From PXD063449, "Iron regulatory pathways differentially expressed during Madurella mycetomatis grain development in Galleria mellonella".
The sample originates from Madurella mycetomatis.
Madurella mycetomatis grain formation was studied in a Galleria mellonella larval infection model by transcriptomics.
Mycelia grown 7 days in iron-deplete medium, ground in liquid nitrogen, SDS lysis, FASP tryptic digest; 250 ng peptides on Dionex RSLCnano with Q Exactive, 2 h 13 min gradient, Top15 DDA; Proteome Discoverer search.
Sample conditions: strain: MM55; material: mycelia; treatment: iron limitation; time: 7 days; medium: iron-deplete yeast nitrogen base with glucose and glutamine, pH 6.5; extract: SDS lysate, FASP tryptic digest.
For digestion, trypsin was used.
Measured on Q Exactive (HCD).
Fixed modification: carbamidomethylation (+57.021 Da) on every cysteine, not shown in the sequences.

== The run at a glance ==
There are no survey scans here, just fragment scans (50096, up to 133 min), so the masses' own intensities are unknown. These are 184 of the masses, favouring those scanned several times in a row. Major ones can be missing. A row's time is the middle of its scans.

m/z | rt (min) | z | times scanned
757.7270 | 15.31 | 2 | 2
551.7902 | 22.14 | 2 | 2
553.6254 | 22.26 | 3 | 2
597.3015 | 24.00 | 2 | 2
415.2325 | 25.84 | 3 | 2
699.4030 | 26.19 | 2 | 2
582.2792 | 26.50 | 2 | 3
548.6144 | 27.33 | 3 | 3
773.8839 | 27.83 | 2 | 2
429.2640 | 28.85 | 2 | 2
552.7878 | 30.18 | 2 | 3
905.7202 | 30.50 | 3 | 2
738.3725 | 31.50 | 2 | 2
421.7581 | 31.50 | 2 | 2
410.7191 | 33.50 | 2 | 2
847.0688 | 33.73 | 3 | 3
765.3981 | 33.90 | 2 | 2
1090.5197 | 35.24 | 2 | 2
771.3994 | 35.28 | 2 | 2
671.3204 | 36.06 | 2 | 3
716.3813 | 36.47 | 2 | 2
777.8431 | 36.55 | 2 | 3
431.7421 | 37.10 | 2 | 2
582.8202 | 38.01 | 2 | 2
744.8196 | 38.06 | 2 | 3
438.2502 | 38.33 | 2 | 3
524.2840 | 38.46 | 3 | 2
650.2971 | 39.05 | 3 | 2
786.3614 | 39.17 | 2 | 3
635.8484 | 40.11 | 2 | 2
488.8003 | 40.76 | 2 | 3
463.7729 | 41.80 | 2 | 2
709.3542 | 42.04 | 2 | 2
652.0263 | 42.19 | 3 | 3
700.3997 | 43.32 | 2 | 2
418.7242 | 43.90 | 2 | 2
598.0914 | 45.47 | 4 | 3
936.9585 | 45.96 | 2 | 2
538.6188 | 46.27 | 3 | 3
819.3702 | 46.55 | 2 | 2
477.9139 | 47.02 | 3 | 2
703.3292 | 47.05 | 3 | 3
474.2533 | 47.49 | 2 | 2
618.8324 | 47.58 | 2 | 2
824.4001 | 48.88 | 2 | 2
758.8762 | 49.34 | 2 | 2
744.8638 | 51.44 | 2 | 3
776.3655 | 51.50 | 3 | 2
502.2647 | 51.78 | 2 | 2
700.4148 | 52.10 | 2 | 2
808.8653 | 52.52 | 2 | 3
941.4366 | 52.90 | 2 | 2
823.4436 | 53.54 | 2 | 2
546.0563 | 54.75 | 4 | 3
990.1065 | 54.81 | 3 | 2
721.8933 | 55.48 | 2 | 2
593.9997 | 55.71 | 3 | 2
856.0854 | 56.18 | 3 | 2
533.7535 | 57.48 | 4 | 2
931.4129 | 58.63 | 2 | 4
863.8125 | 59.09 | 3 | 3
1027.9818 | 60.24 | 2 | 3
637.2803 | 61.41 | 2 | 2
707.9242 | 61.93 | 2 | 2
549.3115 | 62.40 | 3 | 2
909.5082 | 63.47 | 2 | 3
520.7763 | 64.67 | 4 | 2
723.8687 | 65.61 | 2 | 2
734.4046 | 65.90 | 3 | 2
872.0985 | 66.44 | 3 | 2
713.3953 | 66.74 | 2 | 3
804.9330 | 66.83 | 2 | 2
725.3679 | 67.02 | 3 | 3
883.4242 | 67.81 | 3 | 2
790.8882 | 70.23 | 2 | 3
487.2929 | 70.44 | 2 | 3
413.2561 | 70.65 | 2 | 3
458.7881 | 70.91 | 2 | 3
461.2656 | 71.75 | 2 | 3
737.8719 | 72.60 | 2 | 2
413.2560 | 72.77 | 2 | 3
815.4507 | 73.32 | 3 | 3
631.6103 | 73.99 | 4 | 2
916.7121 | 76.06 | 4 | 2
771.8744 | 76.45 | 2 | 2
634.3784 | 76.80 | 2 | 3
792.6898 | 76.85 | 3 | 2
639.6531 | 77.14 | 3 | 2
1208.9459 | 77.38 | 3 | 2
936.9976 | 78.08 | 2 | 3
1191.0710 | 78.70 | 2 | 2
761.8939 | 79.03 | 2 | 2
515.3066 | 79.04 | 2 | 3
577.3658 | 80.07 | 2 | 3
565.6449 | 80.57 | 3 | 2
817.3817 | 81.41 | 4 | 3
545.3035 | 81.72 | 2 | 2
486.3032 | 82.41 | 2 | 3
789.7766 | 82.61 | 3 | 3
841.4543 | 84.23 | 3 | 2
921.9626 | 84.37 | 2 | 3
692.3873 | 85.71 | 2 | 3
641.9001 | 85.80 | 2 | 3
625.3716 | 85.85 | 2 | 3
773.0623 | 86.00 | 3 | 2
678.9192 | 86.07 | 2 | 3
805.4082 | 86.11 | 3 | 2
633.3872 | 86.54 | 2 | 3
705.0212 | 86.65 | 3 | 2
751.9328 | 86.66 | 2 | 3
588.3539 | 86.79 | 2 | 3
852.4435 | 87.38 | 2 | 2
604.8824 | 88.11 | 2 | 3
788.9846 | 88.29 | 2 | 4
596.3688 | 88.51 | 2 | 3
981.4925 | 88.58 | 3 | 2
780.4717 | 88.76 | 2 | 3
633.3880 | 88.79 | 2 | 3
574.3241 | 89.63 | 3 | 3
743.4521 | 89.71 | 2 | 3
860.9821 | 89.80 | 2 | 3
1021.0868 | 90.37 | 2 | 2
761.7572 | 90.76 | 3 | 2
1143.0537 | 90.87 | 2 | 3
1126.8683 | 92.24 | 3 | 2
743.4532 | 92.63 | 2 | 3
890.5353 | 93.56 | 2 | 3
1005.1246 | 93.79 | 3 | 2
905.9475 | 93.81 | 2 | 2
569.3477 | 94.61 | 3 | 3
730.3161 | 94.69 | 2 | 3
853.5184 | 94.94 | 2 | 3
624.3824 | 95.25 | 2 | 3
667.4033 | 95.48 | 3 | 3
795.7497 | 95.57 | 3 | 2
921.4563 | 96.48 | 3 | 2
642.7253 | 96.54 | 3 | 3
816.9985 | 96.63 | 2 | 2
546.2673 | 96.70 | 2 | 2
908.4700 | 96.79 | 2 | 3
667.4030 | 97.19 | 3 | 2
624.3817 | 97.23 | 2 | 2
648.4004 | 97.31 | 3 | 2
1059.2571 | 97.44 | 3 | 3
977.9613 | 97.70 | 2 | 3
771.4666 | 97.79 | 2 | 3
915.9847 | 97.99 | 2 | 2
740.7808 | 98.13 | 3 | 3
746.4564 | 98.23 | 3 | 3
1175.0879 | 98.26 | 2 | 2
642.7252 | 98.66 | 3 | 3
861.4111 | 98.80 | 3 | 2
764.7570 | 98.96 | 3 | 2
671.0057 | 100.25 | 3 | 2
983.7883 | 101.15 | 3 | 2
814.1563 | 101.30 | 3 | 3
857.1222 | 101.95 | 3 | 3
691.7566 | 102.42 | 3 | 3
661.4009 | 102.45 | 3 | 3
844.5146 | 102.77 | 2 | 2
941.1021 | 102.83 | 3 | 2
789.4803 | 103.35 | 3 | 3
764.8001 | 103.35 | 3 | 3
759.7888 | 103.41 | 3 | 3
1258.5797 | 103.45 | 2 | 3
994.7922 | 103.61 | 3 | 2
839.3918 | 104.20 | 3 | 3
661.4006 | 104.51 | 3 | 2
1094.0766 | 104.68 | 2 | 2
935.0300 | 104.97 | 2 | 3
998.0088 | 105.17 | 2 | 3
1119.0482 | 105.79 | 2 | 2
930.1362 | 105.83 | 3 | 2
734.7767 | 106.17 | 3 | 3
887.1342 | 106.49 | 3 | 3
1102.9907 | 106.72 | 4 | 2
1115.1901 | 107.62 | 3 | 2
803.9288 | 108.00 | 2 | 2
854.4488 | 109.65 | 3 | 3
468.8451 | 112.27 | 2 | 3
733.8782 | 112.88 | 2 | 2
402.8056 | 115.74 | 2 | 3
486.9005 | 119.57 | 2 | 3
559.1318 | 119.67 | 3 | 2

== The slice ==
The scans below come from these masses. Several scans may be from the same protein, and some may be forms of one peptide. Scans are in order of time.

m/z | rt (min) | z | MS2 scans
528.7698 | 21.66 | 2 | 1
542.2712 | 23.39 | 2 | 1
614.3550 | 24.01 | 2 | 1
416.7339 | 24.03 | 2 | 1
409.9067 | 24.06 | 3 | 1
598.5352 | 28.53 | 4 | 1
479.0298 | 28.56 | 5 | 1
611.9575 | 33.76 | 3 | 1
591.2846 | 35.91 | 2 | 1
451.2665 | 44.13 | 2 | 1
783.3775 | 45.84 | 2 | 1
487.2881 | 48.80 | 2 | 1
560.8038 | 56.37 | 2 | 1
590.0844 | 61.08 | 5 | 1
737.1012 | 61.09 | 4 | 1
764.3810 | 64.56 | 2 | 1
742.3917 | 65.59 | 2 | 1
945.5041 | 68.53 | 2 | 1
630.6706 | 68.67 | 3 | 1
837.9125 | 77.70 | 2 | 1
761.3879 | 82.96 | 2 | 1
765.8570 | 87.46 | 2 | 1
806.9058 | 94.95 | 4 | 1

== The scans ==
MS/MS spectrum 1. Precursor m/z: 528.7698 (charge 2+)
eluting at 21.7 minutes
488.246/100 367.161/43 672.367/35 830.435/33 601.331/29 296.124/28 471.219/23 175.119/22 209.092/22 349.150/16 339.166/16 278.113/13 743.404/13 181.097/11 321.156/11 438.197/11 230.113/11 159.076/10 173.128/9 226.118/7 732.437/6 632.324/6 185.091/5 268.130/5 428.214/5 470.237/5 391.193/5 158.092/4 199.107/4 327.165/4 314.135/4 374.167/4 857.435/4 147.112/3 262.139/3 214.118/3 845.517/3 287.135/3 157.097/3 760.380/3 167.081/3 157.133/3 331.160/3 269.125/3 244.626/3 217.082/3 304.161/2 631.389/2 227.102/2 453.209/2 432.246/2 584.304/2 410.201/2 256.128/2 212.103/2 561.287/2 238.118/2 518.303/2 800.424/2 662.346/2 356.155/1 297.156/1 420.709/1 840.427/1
Peak annotations:
157.097 int PS-CO
158.092 y(1)-NH3
159.076 int SA
167.081 int PS-H2O
175.119 y(1)
185.091 int PS
199.107 a(2)
209.092 b(2)-H2O
212.103 int SAA-H2O
217.082 int SE
227.102 b(2)
230.113 int SAA
238.118 int PSA-H2O
256.128 int PSA
287.135 y(2)-NH3
296.124 b(3)-H2O
304.161 y(2)
314.135 b(3)
327.165 int PSAA
367.161 b(4)-H2O
374.167 y(3)-NH3
391.193 y(3)
438.197 b(5)-H2O
470.237 y(4)-H2O
471.219 y(4)-NH3
488.246 y(4)
584.304 y(5)-NH3
601.331 y(5)
672.367 y(6)
743.404 y(7)
830.435 y(8)
Match: EPSAAIPSER
Probability: 0.99

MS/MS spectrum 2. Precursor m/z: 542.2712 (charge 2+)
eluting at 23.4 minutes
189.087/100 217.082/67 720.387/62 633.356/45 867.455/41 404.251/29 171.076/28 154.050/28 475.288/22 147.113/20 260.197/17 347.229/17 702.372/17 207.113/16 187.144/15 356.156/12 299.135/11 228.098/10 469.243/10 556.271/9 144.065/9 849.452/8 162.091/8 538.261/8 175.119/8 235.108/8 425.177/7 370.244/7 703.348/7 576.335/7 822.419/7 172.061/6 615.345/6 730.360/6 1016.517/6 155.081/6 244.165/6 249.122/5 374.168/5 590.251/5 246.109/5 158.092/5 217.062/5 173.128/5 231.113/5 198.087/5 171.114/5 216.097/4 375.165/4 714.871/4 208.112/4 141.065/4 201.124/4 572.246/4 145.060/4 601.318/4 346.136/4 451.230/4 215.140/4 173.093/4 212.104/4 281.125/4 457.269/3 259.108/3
Peak annotations:
145.060 int SG
147.113 y(1)
155.081 int TA-H2O
173.093 int TA
173.128 int SL-CO
189.087 a(2)
198.087 int AGS-H2O
201.124 int SL
207.113 int FS-CO
216.097 int AGS
217.082 b(2)
228.098 int SGT-H2O
235.108 int FS
246.109 int SGT
260.197 y(2)
346.136 b(3)-H2O
347.229 y(3)
404.251 y(4)
475.288 y(5)
576.335 y(6)
615.345 y(7)-H2O
633.356 y(7)
702.372 y(8)-H2O
720.387 y(8)
849.452 y(9)-H2O
867.455 y(9)
Match: SEFSGTAGSLK
Probability: 0.99

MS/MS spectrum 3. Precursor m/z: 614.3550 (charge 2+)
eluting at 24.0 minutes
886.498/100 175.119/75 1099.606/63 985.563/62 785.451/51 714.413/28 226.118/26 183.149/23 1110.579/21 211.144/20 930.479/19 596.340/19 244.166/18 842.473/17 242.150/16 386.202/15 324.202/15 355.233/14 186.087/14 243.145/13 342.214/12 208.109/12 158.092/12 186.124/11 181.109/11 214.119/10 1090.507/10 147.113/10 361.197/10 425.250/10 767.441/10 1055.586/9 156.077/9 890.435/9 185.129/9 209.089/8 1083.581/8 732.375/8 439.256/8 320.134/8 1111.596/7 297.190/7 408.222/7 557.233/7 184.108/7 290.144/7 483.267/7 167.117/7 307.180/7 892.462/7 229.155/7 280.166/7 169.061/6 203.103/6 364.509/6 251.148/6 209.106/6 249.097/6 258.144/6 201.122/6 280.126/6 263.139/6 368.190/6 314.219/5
Peak annotations:
158.092 y(1)-NH3
175.119 y(1)
183.149 int PL-CO
186.124 int NV-CO
201.122 int VT
211.144 int PL
214.119 int NV
226.118 b(2)-NH3
243.145 b(2)
290.144 y(2)
314.219 a(3)
324.202 b(3)-H2O
342.214 b(3)
386.202 y(3)-NH3
425.250 b(4)-H2O
439.256 int PLLD
596.340 y(5)-NH3
714.413 y(6)
767.441 y(7)-H2O
785.451 y(7)
886.498 y(8)
985.563 y(9)
1099.606 y(10)
Match: KNVTATPLLDR
Probability: 0.99

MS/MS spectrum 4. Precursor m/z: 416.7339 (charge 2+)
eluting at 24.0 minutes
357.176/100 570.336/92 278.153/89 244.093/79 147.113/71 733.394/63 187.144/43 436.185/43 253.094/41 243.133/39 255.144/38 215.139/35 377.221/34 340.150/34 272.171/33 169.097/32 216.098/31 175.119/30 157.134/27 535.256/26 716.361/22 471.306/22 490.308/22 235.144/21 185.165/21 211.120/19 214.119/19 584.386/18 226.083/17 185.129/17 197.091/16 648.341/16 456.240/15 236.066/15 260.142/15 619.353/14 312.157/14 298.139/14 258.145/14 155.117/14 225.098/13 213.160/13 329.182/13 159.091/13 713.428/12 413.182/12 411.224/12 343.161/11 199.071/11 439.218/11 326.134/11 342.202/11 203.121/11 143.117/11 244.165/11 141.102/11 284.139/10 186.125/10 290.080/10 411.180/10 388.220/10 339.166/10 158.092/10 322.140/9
Peak annotations:
147.113 y(1)
186.125 a(2)
197.091 b(2)-NH3
214.119 b(2)
260.142 y(2)-H2O
278.153 y(2)
326.134 b(3)-NH3
339.166 int NEL-H2O
342.202 int ELV
343.161 b(3)
357.176 int NEL
377.221 y(3)
439.218 b(4)-NH3
456.240 b(4)
490.308 y(4)
619.353 y(5)
716.361 y(6)-NH3
733.394 y(6)
Match: VNELVMK
Probability: 0.99

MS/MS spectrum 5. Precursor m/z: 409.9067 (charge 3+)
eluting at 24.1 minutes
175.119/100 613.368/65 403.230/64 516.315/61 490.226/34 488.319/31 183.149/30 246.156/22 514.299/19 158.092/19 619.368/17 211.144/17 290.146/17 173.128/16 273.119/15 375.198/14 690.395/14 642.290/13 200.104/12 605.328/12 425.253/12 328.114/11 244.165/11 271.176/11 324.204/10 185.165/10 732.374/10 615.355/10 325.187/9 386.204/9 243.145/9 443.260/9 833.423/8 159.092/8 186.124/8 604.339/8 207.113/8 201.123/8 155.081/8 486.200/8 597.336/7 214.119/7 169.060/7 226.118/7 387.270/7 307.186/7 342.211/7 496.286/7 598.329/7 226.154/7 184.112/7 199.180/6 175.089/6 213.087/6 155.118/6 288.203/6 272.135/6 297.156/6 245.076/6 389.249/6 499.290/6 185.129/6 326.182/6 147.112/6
The same neutral mass as scan 3, in a different charge state and at about the same time. Recurring here: that scan's b(2), b(3), y(1) and y(2).
Peak annotations:
158.092 y(1)-NH3
173.128 int VT-CO
175.119 y(1)
183.149 int PL-CO
186.124 int NV-CO
201.123 int VT
211.144 int PL
214.119 int NV
226.118 b(2)-NH3
243.145 b(2)
272.135 y(2)-H2O
273.119 y(2)-NH3
290.146 y(2)
307.186 y(5)^2
324.204 b(3)-H2O
325.187 b(3)-NH3
342.211 b(3)
386.204 y(3)-NH3
403.230 y(3)
425.253 b(4)-H2O
443.260 b(4)
496.286 b(5)-H2O
499.290 y(4)-NH3
514.299 b(5)
516.315 y(4)
597.336 b(6)-H2O
613.368 y(5)
Match: KNVTATPLLDR
Probability: 0.99

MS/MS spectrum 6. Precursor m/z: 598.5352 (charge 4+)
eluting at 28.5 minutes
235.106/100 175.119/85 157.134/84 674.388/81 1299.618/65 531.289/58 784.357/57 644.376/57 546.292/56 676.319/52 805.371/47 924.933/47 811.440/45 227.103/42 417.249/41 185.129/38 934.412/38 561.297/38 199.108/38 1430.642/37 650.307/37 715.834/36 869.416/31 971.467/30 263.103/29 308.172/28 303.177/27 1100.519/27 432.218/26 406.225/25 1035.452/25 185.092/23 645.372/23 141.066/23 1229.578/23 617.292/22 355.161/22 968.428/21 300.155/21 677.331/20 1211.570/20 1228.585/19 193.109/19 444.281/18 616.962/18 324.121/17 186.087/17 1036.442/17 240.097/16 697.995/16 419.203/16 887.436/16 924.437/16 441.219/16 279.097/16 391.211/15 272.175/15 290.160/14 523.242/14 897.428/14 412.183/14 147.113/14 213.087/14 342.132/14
Peak annotations:
157.134 a(2)
175.119 y(1)
185.092 int DP-CO
185.129 b(2)
186.087 int QG
199.108 int PE-CO
213.087 int DP
227.103 int PE
300.155 b(3)
308.172 int GLH
324.121 int DPE-H2O
342.132 int DPE
355.161 int PEQ
406.225 y(6)^2
412.183 int PEQG
417.249 y(3)
523.242 y(12)^3
546.292 y(4)
650.307 y(10)^2
674.388 y(5)
697.995 y(17)^3
715.834 y(11)^2
784.357 y(12)^2
811.440 y(6)
869.416 y(14)^2
924.437 y(15)-H2O^2
924.933 y(15)-NH3^2
971.467 y(7)
1100.519 y(8)
1211.570 y(9)-NH3
1228.585 y(9)
1229.578 y(9) M+1
1299.618 y(10)
1430.642 y(11)
Match: LADPEQGLHMAQECHKELER
Probability: 0.99

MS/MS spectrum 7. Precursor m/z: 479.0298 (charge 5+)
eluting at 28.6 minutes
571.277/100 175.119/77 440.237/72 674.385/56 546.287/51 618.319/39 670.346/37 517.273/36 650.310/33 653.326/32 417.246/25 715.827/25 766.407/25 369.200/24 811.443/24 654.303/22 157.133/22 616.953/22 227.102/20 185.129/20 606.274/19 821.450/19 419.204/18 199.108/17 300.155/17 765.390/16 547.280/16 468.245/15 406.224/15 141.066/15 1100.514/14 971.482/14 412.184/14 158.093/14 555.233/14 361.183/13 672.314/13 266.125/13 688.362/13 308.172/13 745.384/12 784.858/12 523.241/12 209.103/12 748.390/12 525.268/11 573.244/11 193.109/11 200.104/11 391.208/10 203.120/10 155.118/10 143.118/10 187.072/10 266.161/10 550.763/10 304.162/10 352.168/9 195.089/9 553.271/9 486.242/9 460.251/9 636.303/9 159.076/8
Same neutral mass as scan 6, at another charge and at about the same time. Shared peaks include that scan's y(5), y(6), y(6)^2, y(7), y(8), y(10)^2, y(11)^2 and y(12)^3.
Peak annotations:
157.133 a(2)
158.093 y(1)-NH3
175.119 y(1)
185.129 b(2)
300.155 b(3)
304.162 y(2)
308.172 int GLH
406.224 y(6)^2
412.184 int PEQG
417.246 y(3)
486.242 y(7)^2
523.241 y(12)^3
525.268 int PEQGL
546.287 y(4)
550.763 y(8)^2
555.233 int ECHK
606.274 y(9)-NH3^2
636.303 b(6)-H2O
650.310 y(10)^2
654.303 b(6)
674.385 y(5)
715.827 y(11)^2
811.443 y(6)
971.482 y(7)
1100.514 y(8)
Match: LADPEQGLHMAQECHKELER
Probability: 0.99

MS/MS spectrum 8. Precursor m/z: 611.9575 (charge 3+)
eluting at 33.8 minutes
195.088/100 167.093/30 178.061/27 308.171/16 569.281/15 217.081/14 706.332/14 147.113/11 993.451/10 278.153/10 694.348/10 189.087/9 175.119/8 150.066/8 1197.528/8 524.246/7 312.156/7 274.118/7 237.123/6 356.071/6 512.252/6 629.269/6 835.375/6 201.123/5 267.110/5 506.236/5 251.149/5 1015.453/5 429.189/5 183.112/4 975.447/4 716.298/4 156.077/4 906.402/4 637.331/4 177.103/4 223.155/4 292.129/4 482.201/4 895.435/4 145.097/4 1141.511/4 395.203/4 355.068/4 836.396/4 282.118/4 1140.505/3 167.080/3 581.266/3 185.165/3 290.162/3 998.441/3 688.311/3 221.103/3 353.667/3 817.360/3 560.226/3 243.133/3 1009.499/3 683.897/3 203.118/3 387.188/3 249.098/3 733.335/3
Peak annotations:
147.113 y(1)
167.093 a(2)
183.112 int IS-H2O
189.087 int SE-CO
195.088 b(2)
201.123 int IS
217.081 int SE
223.155 int HI-CO
243.133 int EL
249.098 int EH-H2O
251.149 int HI
267.110 int EH
274.118 int GFS-H2O
278.153 y(2)
282.118 int HGS
290.162 b(3)-H2O
292.129 int GFS
308.171 b(3)
353.667 y(6)^2
387.188 int SELG
395.203 b(4)
429.189 int HGSF
506.236 b(5)-H2O
512.252 y(4)
524.246 b(5)
569.281 y(5)
637.331 b(6)
688.311 y(6)-H2O
694.348 b(7)
706.332 y(6)
817.360 y(7)-H2O
835.375 y(7)
906.402 y(8)
975.447 y(9)-H2O
993.451 y(9)
1140.505 y(10)
1141.511 y(10) M+1
1197.528 y(11)
Match: GHISELGFSAEHGSFMK
Probability: 0.99

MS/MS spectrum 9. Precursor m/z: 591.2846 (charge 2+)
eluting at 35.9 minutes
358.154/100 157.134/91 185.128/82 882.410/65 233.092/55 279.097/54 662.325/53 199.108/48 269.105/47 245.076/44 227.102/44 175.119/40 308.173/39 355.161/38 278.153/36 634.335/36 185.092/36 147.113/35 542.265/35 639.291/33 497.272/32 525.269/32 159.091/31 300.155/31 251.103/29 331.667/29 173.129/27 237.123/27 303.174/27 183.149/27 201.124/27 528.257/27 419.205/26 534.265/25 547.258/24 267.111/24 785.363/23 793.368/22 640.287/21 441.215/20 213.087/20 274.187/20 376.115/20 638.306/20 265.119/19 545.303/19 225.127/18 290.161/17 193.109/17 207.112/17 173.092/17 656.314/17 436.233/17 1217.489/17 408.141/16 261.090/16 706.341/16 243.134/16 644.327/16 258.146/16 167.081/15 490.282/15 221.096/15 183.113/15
Peak annotations:
157.134 a(2)
185.128 b(2)
221.096 y(2)
300.155 b(3)
308.173 int GLH
355.161 int PEQ
358.154 y(3)
436.233 int QGLH
525.269 int PEQGL
528.257 y(5)
639.291 y(6)-NH3
656.314 y(6)
662.325 int PEQGLH
785.363 y(7)
882.410 y(8)
Match: LADPEQGLHMA
Probability: 0.99

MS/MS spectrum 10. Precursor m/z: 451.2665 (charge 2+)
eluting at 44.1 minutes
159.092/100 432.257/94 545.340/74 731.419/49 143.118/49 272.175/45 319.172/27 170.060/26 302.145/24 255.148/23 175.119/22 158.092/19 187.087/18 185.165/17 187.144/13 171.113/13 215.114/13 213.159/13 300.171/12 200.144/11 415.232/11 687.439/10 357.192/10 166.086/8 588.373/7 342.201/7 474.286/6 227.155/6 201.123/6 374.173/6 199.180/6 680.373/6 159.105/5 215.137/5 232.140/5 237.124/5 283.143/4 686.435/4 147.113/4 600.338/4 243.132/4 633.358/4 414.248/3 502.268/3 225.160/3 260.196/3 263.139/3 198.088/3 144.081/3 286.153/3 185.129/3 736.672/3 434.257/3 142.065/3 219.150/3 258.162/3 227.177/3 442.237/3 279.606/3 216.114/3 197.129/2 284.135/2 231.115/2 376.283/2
Peak annotations:
143.118 a(2)
158.092 y(1)-NH3
159.092 immonium W
171.113 b(2)
175.119 y(1)
199.180 int II-CO
201.123 int IS
215.114 y(2)-NH3
227.177 int II
232.140 y(2)
258.162 int VW-CO
272.175 int WI-CO
286.153 int VW
300.171 int WI
302.145 y(3)-NH3
319.172 y(3)
357.192 b(3)
414.248 y(4)-H2O
415.232 y(4)-NH3
432.257 y(4)
545.340 y(5)
731.419 y(6)
Match: AVWIISGR
Probability: 0.99

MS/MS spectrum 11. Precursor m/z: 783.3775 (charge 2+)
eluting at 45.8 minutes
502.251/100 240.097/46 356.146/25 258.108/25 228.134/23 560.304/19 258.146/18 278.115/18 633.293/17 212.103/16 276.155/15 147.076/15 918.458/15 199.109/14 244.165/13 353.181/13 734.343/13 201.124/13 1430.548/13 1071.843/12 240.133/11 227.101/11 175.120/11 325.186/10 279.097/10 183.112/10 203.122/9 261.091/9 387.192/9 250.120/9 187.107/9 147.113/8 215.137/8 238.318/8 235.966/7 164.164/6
Peak annotations:
147.113 y(1)
199.109 int PE-CO
215.137 int LT
227.101 int PE
228.134 int IN
240.097 b(2)-H2O
250.120 int NY-CO
258.108 b(2)
258.146 y(2)-H2O
276.155 y(2)
278.115 int NY
353.181 b(3)-H2O
356.146 int PEE
387.192 y(3)-H2O
502.251 y(4)
633.293 y(5)
734.343 y(6)
918.458 y(8)
Match: EQINYALTMPEEK
Probability: 0.99

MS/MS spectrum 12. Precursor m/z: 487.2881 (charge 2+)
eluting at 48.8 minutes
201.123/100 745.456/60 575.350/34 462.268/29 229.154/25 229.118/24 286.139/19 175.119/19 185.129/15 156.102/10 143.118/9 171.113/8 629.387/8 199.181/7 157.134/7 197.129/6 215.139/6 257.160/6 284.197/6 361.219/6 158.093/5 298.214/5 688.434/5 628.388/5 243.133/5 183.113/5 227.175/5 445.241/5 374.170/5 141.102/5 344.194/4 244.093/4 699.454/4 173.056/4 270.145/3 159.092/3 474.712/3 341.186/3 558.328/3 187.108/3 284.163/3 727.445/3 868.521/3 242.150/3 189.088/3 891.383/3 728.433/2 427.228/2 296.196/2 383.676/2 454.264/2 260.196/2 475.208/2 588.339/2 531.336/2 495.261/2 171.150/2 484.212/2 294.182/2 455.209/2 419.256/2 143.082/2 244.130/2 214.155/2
Peak annotations:
143.118 int IG-CO
158.093 y(1)-NH3
171.113 int IG
175.119 y(1)
187.108 int SV
189.088 int TS
197.129 int IT-H2O
199.181 int LI-CO
201.123 a(2)
215.139 int IT
227.175 int LI
229.118 b(2)
257.160 y(2)-NH3
284.197 int IGL
286.139 b(3)
344.194 y(3)-NH3
361.219 y(3)
445.241 y(4)-NH3
462.268 y(4)
558.328 y(5)-NH3
575.350 y(5)
688.434 y(6)
727.445 y(7)-H2O
728.433 y(7)-NH3
745.456 y(7)
Match: DIGLITSVR
Probability: 0.99

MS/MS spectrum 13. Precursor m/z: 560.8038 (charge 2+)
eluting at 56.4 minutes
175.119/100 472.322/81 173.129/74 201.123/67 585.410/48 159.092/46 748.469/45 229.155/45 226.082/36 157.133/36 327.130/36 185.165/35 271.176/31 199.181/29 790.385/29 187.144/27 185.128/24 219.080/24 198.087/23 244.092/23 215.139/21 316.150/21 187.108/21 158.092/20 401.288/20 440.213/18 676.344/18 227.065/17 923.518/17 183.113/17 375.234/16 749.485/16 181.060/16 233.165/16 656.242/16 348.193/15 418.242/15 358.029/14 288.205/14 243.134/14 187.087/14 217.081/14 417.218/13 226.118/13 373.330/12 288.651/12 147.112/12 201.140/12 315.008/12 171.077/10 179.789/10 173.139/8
Peak annotations:
158.092 y(1)-NH3
175.119 y(1)
226.082 b(2)-H2O
227.065 b(2)-NH3
244.092 b(2)
271.176 y(2)-NH3
288.205 y(2)
348.193 int YLA
401.288 y(3)
472.322 y(4)
585.410 y(5)
748.469 y(6)
Match: QDEYLALLR
Probability: 0.99

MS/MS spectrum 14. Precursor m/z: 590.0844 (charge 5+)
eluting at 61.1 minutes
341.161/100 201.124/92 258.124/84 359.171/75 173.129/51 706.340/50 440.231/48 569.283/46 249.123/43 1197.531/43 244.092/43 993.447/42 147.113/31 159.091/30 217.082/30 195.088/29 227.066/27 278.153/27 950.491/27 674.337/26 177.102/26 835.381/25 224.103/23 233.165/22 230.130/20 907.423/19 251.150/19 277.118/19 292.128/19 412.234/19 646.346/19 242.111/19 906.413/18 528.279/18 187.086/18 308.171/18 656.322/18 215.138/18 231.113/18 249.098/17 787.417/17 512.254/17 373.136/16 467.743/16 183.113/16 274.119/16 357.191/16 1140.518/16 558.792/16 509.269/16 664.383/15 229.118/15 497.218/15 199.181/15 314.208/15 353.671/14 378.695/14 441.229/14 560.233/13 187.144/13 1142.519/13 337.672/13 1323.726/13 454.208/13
Peak annotations:
147.113 y(1)
227.066 b(2)-NH3
244.092 b(2)
274.119 int GFS-H2O
278.153 y(2)
292.128 int GFS
308.171 int HLG
353.671 y(6)^2
373.136 b(3)
497.218 y(9)^2
512.254 y(4)
569.283 y(5)
706.340 y(6)
835.381 y(7)
906.413 y(8)
907.423 y(8) M+1
993.447 y(9)
1140.518 y(10)
1197.531 y(11)
Match: DQEFLTQHLGHISELGFSAEHGSFMK as its M+1 isotope
Probability: 0.90

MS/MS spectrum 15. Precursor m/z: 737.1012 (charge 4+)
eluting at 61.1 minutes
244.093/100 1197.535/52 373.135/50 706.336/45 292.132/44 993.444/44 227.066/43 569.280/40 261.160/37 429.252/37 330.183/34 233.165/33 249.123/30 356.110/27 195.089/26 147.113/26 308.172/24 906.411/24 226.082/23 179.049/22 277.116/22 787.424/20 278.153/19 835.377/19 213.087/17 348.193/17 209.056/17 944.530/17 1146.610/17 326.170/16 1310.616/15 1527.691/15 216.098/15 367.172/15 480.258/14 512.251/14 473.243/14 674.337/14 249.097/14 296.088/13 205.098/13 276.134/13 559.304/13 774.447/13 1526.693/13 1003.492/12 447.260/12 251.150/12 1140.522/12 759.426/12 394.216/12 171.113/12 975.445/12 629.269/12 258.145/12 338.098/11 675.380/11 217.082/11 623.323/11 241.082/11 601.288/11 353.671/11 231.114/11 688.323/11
Compared with scan 8, this peptide measures about 1111.53 Da heavier. Recurring here: scan 8's y(5), y(6), y(6)^2, y(7), y(8), y(9), y(10) and y(11).
Peak annotations:
147.113 y(1)
171.113 int LG
195.089 int GH
205.098 int GF
216.098 a(2)
217.082 int SE
226.082 b(2)-H2O
227.066 b(2)-NH3
233.165 int FL-CO
244.093 b(2)
249.123 int EF-CO
251.150 int HL
261.160 int FL
276.134 y(5)-H2O^2
277.116 int EF
278.153 y(2)
292.132 int GFS
308.172 int HLG
353.671 y(6)^2
356.110 b(3)-NH3
367.172 int TQH
373.135 b(3)
480.258 int LTQH
512.251 y(4)
569.280 y(5)
688.323 y(6)-H2O
706.336 y(6)
835.377 y(7)
906.411 y(8)
975.445 y(9)-H2O
993.444 y(9)
1140.522 y(10)
1197.535 y(11)
1310.616 y(12)
1526.693 y(14)
1527.691 y(14) M+1
Match: DQEFLTQHLGHISELGFSAEHGSFMK
Probability: 0.99

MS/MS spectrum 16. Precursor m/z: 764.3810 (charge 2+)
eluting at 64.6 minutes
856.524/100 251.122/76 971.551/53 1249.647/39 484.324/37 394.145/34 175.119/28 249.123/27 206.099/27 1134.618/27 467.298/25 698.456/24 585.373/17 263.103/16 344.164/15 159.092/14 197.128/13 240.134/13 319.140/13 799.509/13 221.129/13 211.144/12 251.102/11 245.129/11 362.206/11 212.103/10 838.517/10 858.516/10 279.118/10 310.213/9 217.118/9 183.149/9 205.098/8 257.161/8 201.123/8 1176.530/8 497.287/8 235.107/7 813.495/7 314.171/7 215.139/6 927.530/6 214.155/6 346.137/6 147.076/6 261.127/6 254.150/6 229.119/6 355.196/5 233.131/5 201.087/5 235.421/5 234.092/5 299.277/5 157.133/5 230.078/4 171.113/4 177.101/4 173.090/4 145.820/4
Peak annotations:
175.119 y(1)
183.149 int PI-CO
197.128 int TL-H2O
211.144 int PI
215.139 int TL
235.107 int FD-CO
251.122 a(2)
257.161 y(2)-NH3
263.103 int FD
279.118 b(2)
310.213 int PIV
394.145 b(3)
467.298 y(4)-NH3
484.324 y(4)
585.373 y(5)
698.456 y(6)
799.509 y(7)
838.517 y(8)-H2O
856.524 y(8)
971.551 y(9)
1134.618 y(10)
1249.647 y(11)
Match: MFDYDGTLTPIVR
Probability: 0.99

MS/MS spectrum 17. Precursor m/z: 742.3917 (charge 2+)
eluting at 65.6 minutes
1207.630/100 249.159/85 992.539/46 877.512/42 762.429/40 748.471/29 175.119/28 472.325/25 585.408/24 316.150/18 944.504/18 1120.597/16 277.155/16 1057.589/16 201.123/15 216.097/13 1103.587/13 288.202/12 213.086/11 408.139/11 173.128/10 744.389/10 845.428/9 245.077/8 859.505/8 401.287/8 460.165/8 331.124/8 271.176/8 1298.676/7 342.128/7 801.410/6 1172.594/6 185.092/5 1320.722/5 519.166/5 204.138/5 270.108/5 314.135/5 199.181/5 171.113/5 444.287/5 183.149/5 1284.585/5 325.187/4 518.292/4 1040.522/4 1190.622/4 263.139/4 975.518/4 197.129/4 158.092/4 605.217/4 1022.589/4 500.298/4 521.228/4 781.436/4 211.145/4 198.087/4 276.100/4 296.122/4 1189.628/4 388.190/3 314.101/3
Compared with scan 13, the neutral mass is about 363.18 Da heavier. The peaks in common include that scan's y(1), y(2), y(3), y(4), y(5) and y(6).
Peak annotations:
158.092 y(1)-NH3
173.128 int IS-CO
175.119 y(1)
198.087 int SQ-H2O
201.123 int IS
216.097 int SQ
245.077 int DE
249.159 a(2)
271.176 y(2)-NH3
277.155 b(2)
288.202 y(2)
331.124 int SQD
401.287 y(3)
408.139 int DEY
460.165 int SQDE
472.325 y(4)
585.408 y(5)
748.471 y(6)
859.505 y(7)-H2O
877.512 y(7)
975.518 y(8)-NH3
992.539 y(8)
1120.597 y(9)
1189.628 y(10)-H2O
1190.622 y(10)-H2O M+1
1207.630 y(10)
1320.722 y(11)
Match: YISQDEYLALLR
Probability: 0.99

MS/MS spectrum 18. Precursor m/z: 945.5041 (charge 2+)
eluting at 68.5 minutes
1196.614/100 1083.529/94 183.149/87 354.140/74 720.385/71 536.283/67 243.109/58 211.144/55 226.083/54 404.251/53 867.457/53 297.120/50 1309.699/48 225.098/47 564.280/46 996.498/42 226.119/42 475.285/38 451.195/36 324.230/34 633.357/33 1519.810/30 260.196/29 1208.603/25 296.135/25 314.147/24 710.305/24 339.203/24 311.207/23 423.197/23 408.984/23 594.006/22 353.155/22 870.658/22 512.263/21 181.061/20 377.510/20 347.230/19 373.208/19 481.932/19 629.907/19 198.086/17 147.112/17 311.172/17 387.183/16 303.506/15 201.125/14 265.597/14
Compared with scan 2, this peptide measures about 806.47 Da heavier. Shared peaks include scan 2's y(1), y(2), y(3), y(4), y(5), y(7), y(8) and y(9).
Peak annotations:
147.112 y(1)
183.149 int PL-CO
201.125 int LS
211.144 int PL
225.098 b(2)-H2O
226.083 b(2)-NH3
226.119 int AGP
243.109 b(2)
260.196 y(2)
296.135 b(3)-H2O
297.120 b(3)-NH3
314.147 b(3)
324.230 int PLI
339.203 int AGPL
347.230 y(3)
353.155 b(4)-H2O
354.140 b(4)-NH3
404.251 y(4)
451.195 b(5)-NH3
475.285 y(5)
564.280 b(6)-NH3
633.357 y(7)
720.385 y(8)
867.457 y(9)
996.498 y(10)
1083.529 y(11)
1196.614 y(12)
1309.699 y(13)
1519.810 y(15)
Match: QNAGPLILSEFSGTAGSLK
Probability: 0.99

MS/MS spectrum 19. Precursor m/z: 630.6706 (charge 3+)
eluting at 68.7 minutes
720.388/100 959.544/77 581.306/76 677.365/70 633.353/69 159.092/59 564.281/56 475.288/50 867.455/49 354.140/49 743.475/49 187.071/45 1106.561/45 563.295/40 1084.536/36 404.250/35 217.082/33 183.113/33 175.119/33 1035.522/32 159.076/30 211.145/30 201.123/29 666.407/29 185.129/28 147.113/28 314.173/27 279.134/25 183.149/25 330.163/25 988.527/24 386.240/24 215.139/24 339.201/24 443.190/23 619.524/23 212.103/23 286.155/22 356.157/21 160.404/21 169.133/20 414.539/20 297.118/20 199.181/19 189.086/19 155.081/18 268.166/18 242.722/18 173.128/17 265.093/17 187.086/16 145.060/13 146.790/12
Same neutral mass as scan 18, in a different charge state and at about the same time. The peaks in common include that scan's y(1), y(4), y(5), y(7), y(8) and y(9).
Peak annotations:
147.113 y(1)
268.166 int GPL
286.155 a(3)
297.118 b(3)-NH3
330.163 int LSE
339.201 int AGPL
354.140 b(4)-NH3
386.240 y(4)-H2O
404.250 y(4)
475.288 y(5)
563.295 b(6)-H2O
564.281 b(6)-NH3
581.306 b(6)
633.353 y(7)
677.365 b(7)-NH3
720.388 y(8)
867.455 y(9)
Match: QNAGPLILSEFSGTAGSLK
Probability: 0.90

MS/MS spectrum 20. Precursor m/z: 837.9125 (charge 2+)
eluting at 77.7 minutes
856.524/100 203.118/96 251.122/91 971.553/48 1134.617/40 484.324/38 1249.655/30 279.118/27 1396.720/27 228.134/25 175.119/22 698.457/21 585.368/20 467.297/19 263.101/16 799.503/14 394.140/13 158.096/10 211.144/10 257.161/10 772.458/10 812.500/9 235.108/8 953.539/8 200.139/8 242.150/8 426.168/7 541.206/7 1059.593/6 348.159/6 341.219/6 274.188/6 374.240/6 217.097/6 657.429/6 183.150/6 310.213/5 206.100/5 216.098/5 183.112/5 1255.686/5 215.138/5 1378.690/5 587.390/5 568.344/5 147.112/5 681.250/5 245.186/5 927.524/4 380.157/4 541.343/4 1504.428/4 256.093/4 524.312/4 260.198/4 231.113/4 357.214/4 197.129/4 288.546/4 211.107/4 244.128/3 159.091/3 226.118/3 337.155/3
Against scan 16, the neutral mass is about 147.06 Da heavier. Recurring here: scan 16's y(4), y(5), y(6), y(7), y(8), y(9), y(10) and y(11). Shifted by that mass: scan 16's b(3) to 541.206 (b(4) here).
Peak annotations:
175.119 y(1)
183.150 int PI-CO
197.129 int TL-H2O
211.144 int PI
215.138 int TL
235.108 int FD-CO
251.122 a(2)
257.161 y(2)-NH3
263.101 int FD
274.188 y(2)
279.118 b(2)
310.213 int PIV
394.140 int MFD
426.168 int FDY
467.297 y(4)-NH3
484.324 y(4)
541.206 b(4)
568.344 y(5)-NH3
585.368 y(5)
698.457 y(6)
799.503 y(7)
856.524 y(8)
953.539 y(9)-H2O
971.553 y(9)
1134.617 y(10)
1249.655 y(11)
1378.690 y(12)-H2O
1396.720 y(12)
Match: FMFDYDGTLTPIVR
Probability: 0.99

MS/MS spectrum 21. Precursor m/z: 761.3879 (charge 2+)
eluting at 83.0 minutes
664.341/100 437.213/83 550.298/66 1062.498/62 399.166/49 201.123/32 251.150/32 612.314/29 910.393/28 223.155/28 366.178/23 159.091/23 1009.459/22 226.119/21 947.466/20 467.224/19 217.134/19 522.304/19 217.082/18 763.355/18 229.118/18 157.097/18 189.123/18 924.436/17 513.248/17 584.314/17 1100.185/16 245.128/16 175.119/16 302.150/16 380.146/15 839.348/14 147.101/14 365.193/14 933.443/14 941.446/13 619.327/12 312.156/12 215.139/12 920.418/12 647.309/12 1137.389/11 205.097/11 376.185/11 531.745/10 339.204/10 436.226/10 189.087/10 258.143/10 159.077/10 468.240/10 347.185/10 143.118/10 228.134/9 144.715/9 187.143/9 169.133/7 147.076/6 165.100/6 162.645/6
Peak annotations:
159.077 a(2)
159.091 immonium W
189.123 y(2)
228.134 y(3)-H2O
258.143 int TGV
365.193 int HIN
399.166 int PWD
437.213 b(4)
522.304 a(5)
550.298 b(5)
647.309 b(6)-NH3
664.341 b(6)
947.466 b(8)
1062.498 b(9)
Match: DAIHINPWDLTGVA
Probability: 0.90

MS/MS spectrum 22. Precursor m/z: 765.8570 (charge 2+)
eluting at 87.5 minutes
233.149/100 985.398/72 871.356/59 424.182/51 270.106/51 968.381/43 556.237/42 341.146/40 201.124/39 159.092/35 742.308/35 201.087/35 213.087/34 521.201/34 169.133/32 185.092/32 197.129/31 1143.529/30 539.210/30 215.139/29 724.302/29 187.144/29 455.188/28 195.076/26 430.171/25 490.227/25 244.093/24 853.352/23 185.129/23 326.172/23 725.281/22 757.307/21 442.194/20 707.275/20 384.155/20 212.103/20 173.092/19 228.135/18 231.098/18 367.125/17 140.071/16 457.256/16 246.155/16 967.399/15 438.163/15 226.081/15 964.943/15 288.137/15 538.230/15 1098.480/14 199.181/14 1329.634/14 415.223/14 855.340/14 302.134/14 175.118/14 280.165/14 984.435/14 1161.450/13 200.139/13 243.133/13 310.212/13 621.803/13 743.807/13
Peak annotations:
159.092 immonium W
173.092 int AT
185.129 int LA
195.076 b(2)-NH3
200.139 int NL-CO
201.087 int AE
212.103 b(2)
213.087 int ET-H2O
215.139 y(2)-H2O
226.081 int EN-H2O
228.135 int NL
231.098 int ET
233.149 y(2)
244.093 int EN
270.106 int PGD
302.134 int AET
341.146 int PGDA
367.125 b(4)-NH3
384.155 b(4)
415.223 y(4)-H2O
430.171 int WEN
438.163 b(5)-NH3
442.194 int PGDAT
455.188 b(5)
538.230 b(6)-H2O
539.210 b(6)-NH3
556.237 b(6)
724.302 b(7)-H2O
725.281 b(7)-NH3
742.308 b(7)
853.352 b(8)-H2O
871.356 b(8)
967.399 b(9)-H2O
968.381 b(9)-NH3
985.398 b(9)
1098.480 b(10)
Match: NPGDATWENLAETL
Probability: 0.99

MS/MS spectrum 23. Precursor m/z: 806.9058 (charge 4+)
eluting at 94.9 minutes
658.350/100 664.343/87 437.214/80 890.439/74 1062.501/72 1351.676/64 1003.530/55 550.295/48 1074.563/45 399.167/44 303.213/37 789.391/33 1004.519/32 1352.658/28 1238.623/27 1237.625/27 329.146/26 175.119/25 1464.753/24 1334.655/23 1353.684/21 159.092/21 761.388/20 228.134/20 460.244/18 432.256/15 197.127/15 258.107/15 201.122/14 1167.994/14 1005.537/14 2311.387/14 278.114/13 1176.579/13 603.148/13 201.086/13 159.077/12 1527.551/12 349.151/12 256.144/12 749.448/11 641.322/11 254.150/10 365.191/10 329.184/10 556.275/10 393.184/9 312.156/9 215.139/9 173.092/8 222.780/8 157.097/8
Relative to scan 21, this peptide measures about 1702.83 Da heavier. Recurring here: that scan's b(4), b(5), b(6) and b(9).
Peak annotations:
157.097 int GV
159.077 a(2)
159.092 immonium W
173.092 int AE-CO
175.119 y(1)
197.127 int LT-H2O
201.086 int AE
215.139 int LT
228.134 int IN
258.107 int EQ
278.114 int NY
303.213 y(2)
329.146 int AEQ
329.184 int TGVA
349.151 int NYA
365.191 int HIN
399.167 int PWD
432.256 y(3)
437.214 b(4)
550.295 b(5)
641.322 y(5)-NH3
658.350 y(5)
664.343 b(6)
761.388 b(7)
789.391 y(6)
890.439 y(7)
1003.530 y(8)
1062.501 b(9)
1074.563 y(9)
1237.625 y(10)
1238.623 y(10) M+1
1334.655 y(11)-NH3
1351.676 y(11)
1464.753 y(12)
Match: DAIHINPWDLTGVAEQINYALTMPEEKR
Probability: 0.99

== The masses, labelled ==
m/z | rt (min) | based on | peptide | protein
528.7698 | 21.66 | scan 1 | EPSAAIPSER | Trehalose-phosphatase (A0A175WCT4)
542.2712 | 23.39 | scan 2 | SEFSGTAGSLK | Trehalose-phosphatase (A0A175WCT4)
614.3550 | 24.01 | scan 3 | KNVTATPLLDR | Trehalose-phosphatase (A0A175WCT4)
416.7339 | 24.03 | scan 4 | VNELVMK | Trehalose-phosphatase (A0A175WCT4)
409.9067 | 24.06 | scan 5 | KNVTATPLLDR | Trehalose-phosphatase (A0A175WCT4)
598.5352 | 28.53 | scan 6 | LADPEQGLHMAQECHKELER | Trehalose-phosphatase (A0A175WCT4)
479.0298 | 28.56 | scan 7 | LADPEQGLHMAQECHKELER | Trehalose-phosphatase (A0A175WCT4)
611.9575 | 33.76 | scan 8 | GHISELGFSAEHGSFMK | Trehalose-phosphatase (A0A175WCT4)
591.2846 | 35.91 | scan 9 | LADPEQGLHMA | Trehalose-phosphatase (A0A175WCT4)
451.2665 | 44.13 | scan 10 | AVWIISGR | Trehalose-phosphatase (A0A175WCT4)
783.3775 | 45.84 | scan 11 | EQINYALTMPEEK | Trehalose-phosphatase (A0A175WCT4)
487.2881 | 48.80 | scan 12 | DIGLITSVR | Trehalose-phosphatase (A0A175WCT4)
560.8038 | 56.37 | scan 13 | QDEYLALLR | Trehalose-phosphatase (A0A175WCT4)
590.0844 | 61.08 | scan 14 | DQEFLTQHLGHISELGFSAEHGSFMK as its M+1 isotope | Trehalose-phosphatase (A0A175WCT4)
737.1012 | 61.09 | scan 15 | DQEFLTQHLGHISELGFSAEHGSFMK | Trehalose-phosphatase (A0A175WCT4)
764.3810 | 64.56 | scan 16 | MFDYDGTLTPIVR | Trehalose-phosphatase (A0A175WCT4)
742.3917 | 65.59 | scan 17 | YISQDEYLALLR | Trehalose-phosphatase (A0A175WCT4)
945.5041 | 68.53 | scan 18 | QNAGPLILSEFSGTAGSLK | Trehalose-phosphatase (A0A175WCT4)
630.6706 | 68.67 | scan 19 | QNAGPLILSEFSGTAGSLK | Trehalose-phosphatase (A0A175WCT4)
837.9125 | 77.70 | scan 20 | FMFDYDGTLTPIVR | Trehalose-phosphatase (A0A175WCT4)
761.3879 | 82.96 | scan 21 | DAIHINPWDLTGVA | Trehalose-phosphatase (A0A175WCT4)
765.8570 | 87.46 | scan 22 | NPGDATWENLAETL | Trehalose-phosphatase (A0A175WCT4)
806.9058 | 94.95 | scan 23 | DAIHINPWDLTGVAEQINYALTMPEEKR | Trehalose-phosphatase (A0A175WCT4)

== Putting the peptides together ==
- Scans 1, 2, 3, 4, 5, 6, 7, 8, 9, 10, 11, 12, 13, 14, 15, 16, 17, 18, 19, 20, 21, 22 and 23: 19 peptides of Trehalose-phosphatase (MMYC01_201933, A0A175WCT4). These scans cover residues 528-534, 553-564, 567-575, 591-637, 672-682, 697-720, 735-782 and 819-838 of its 1001 residues.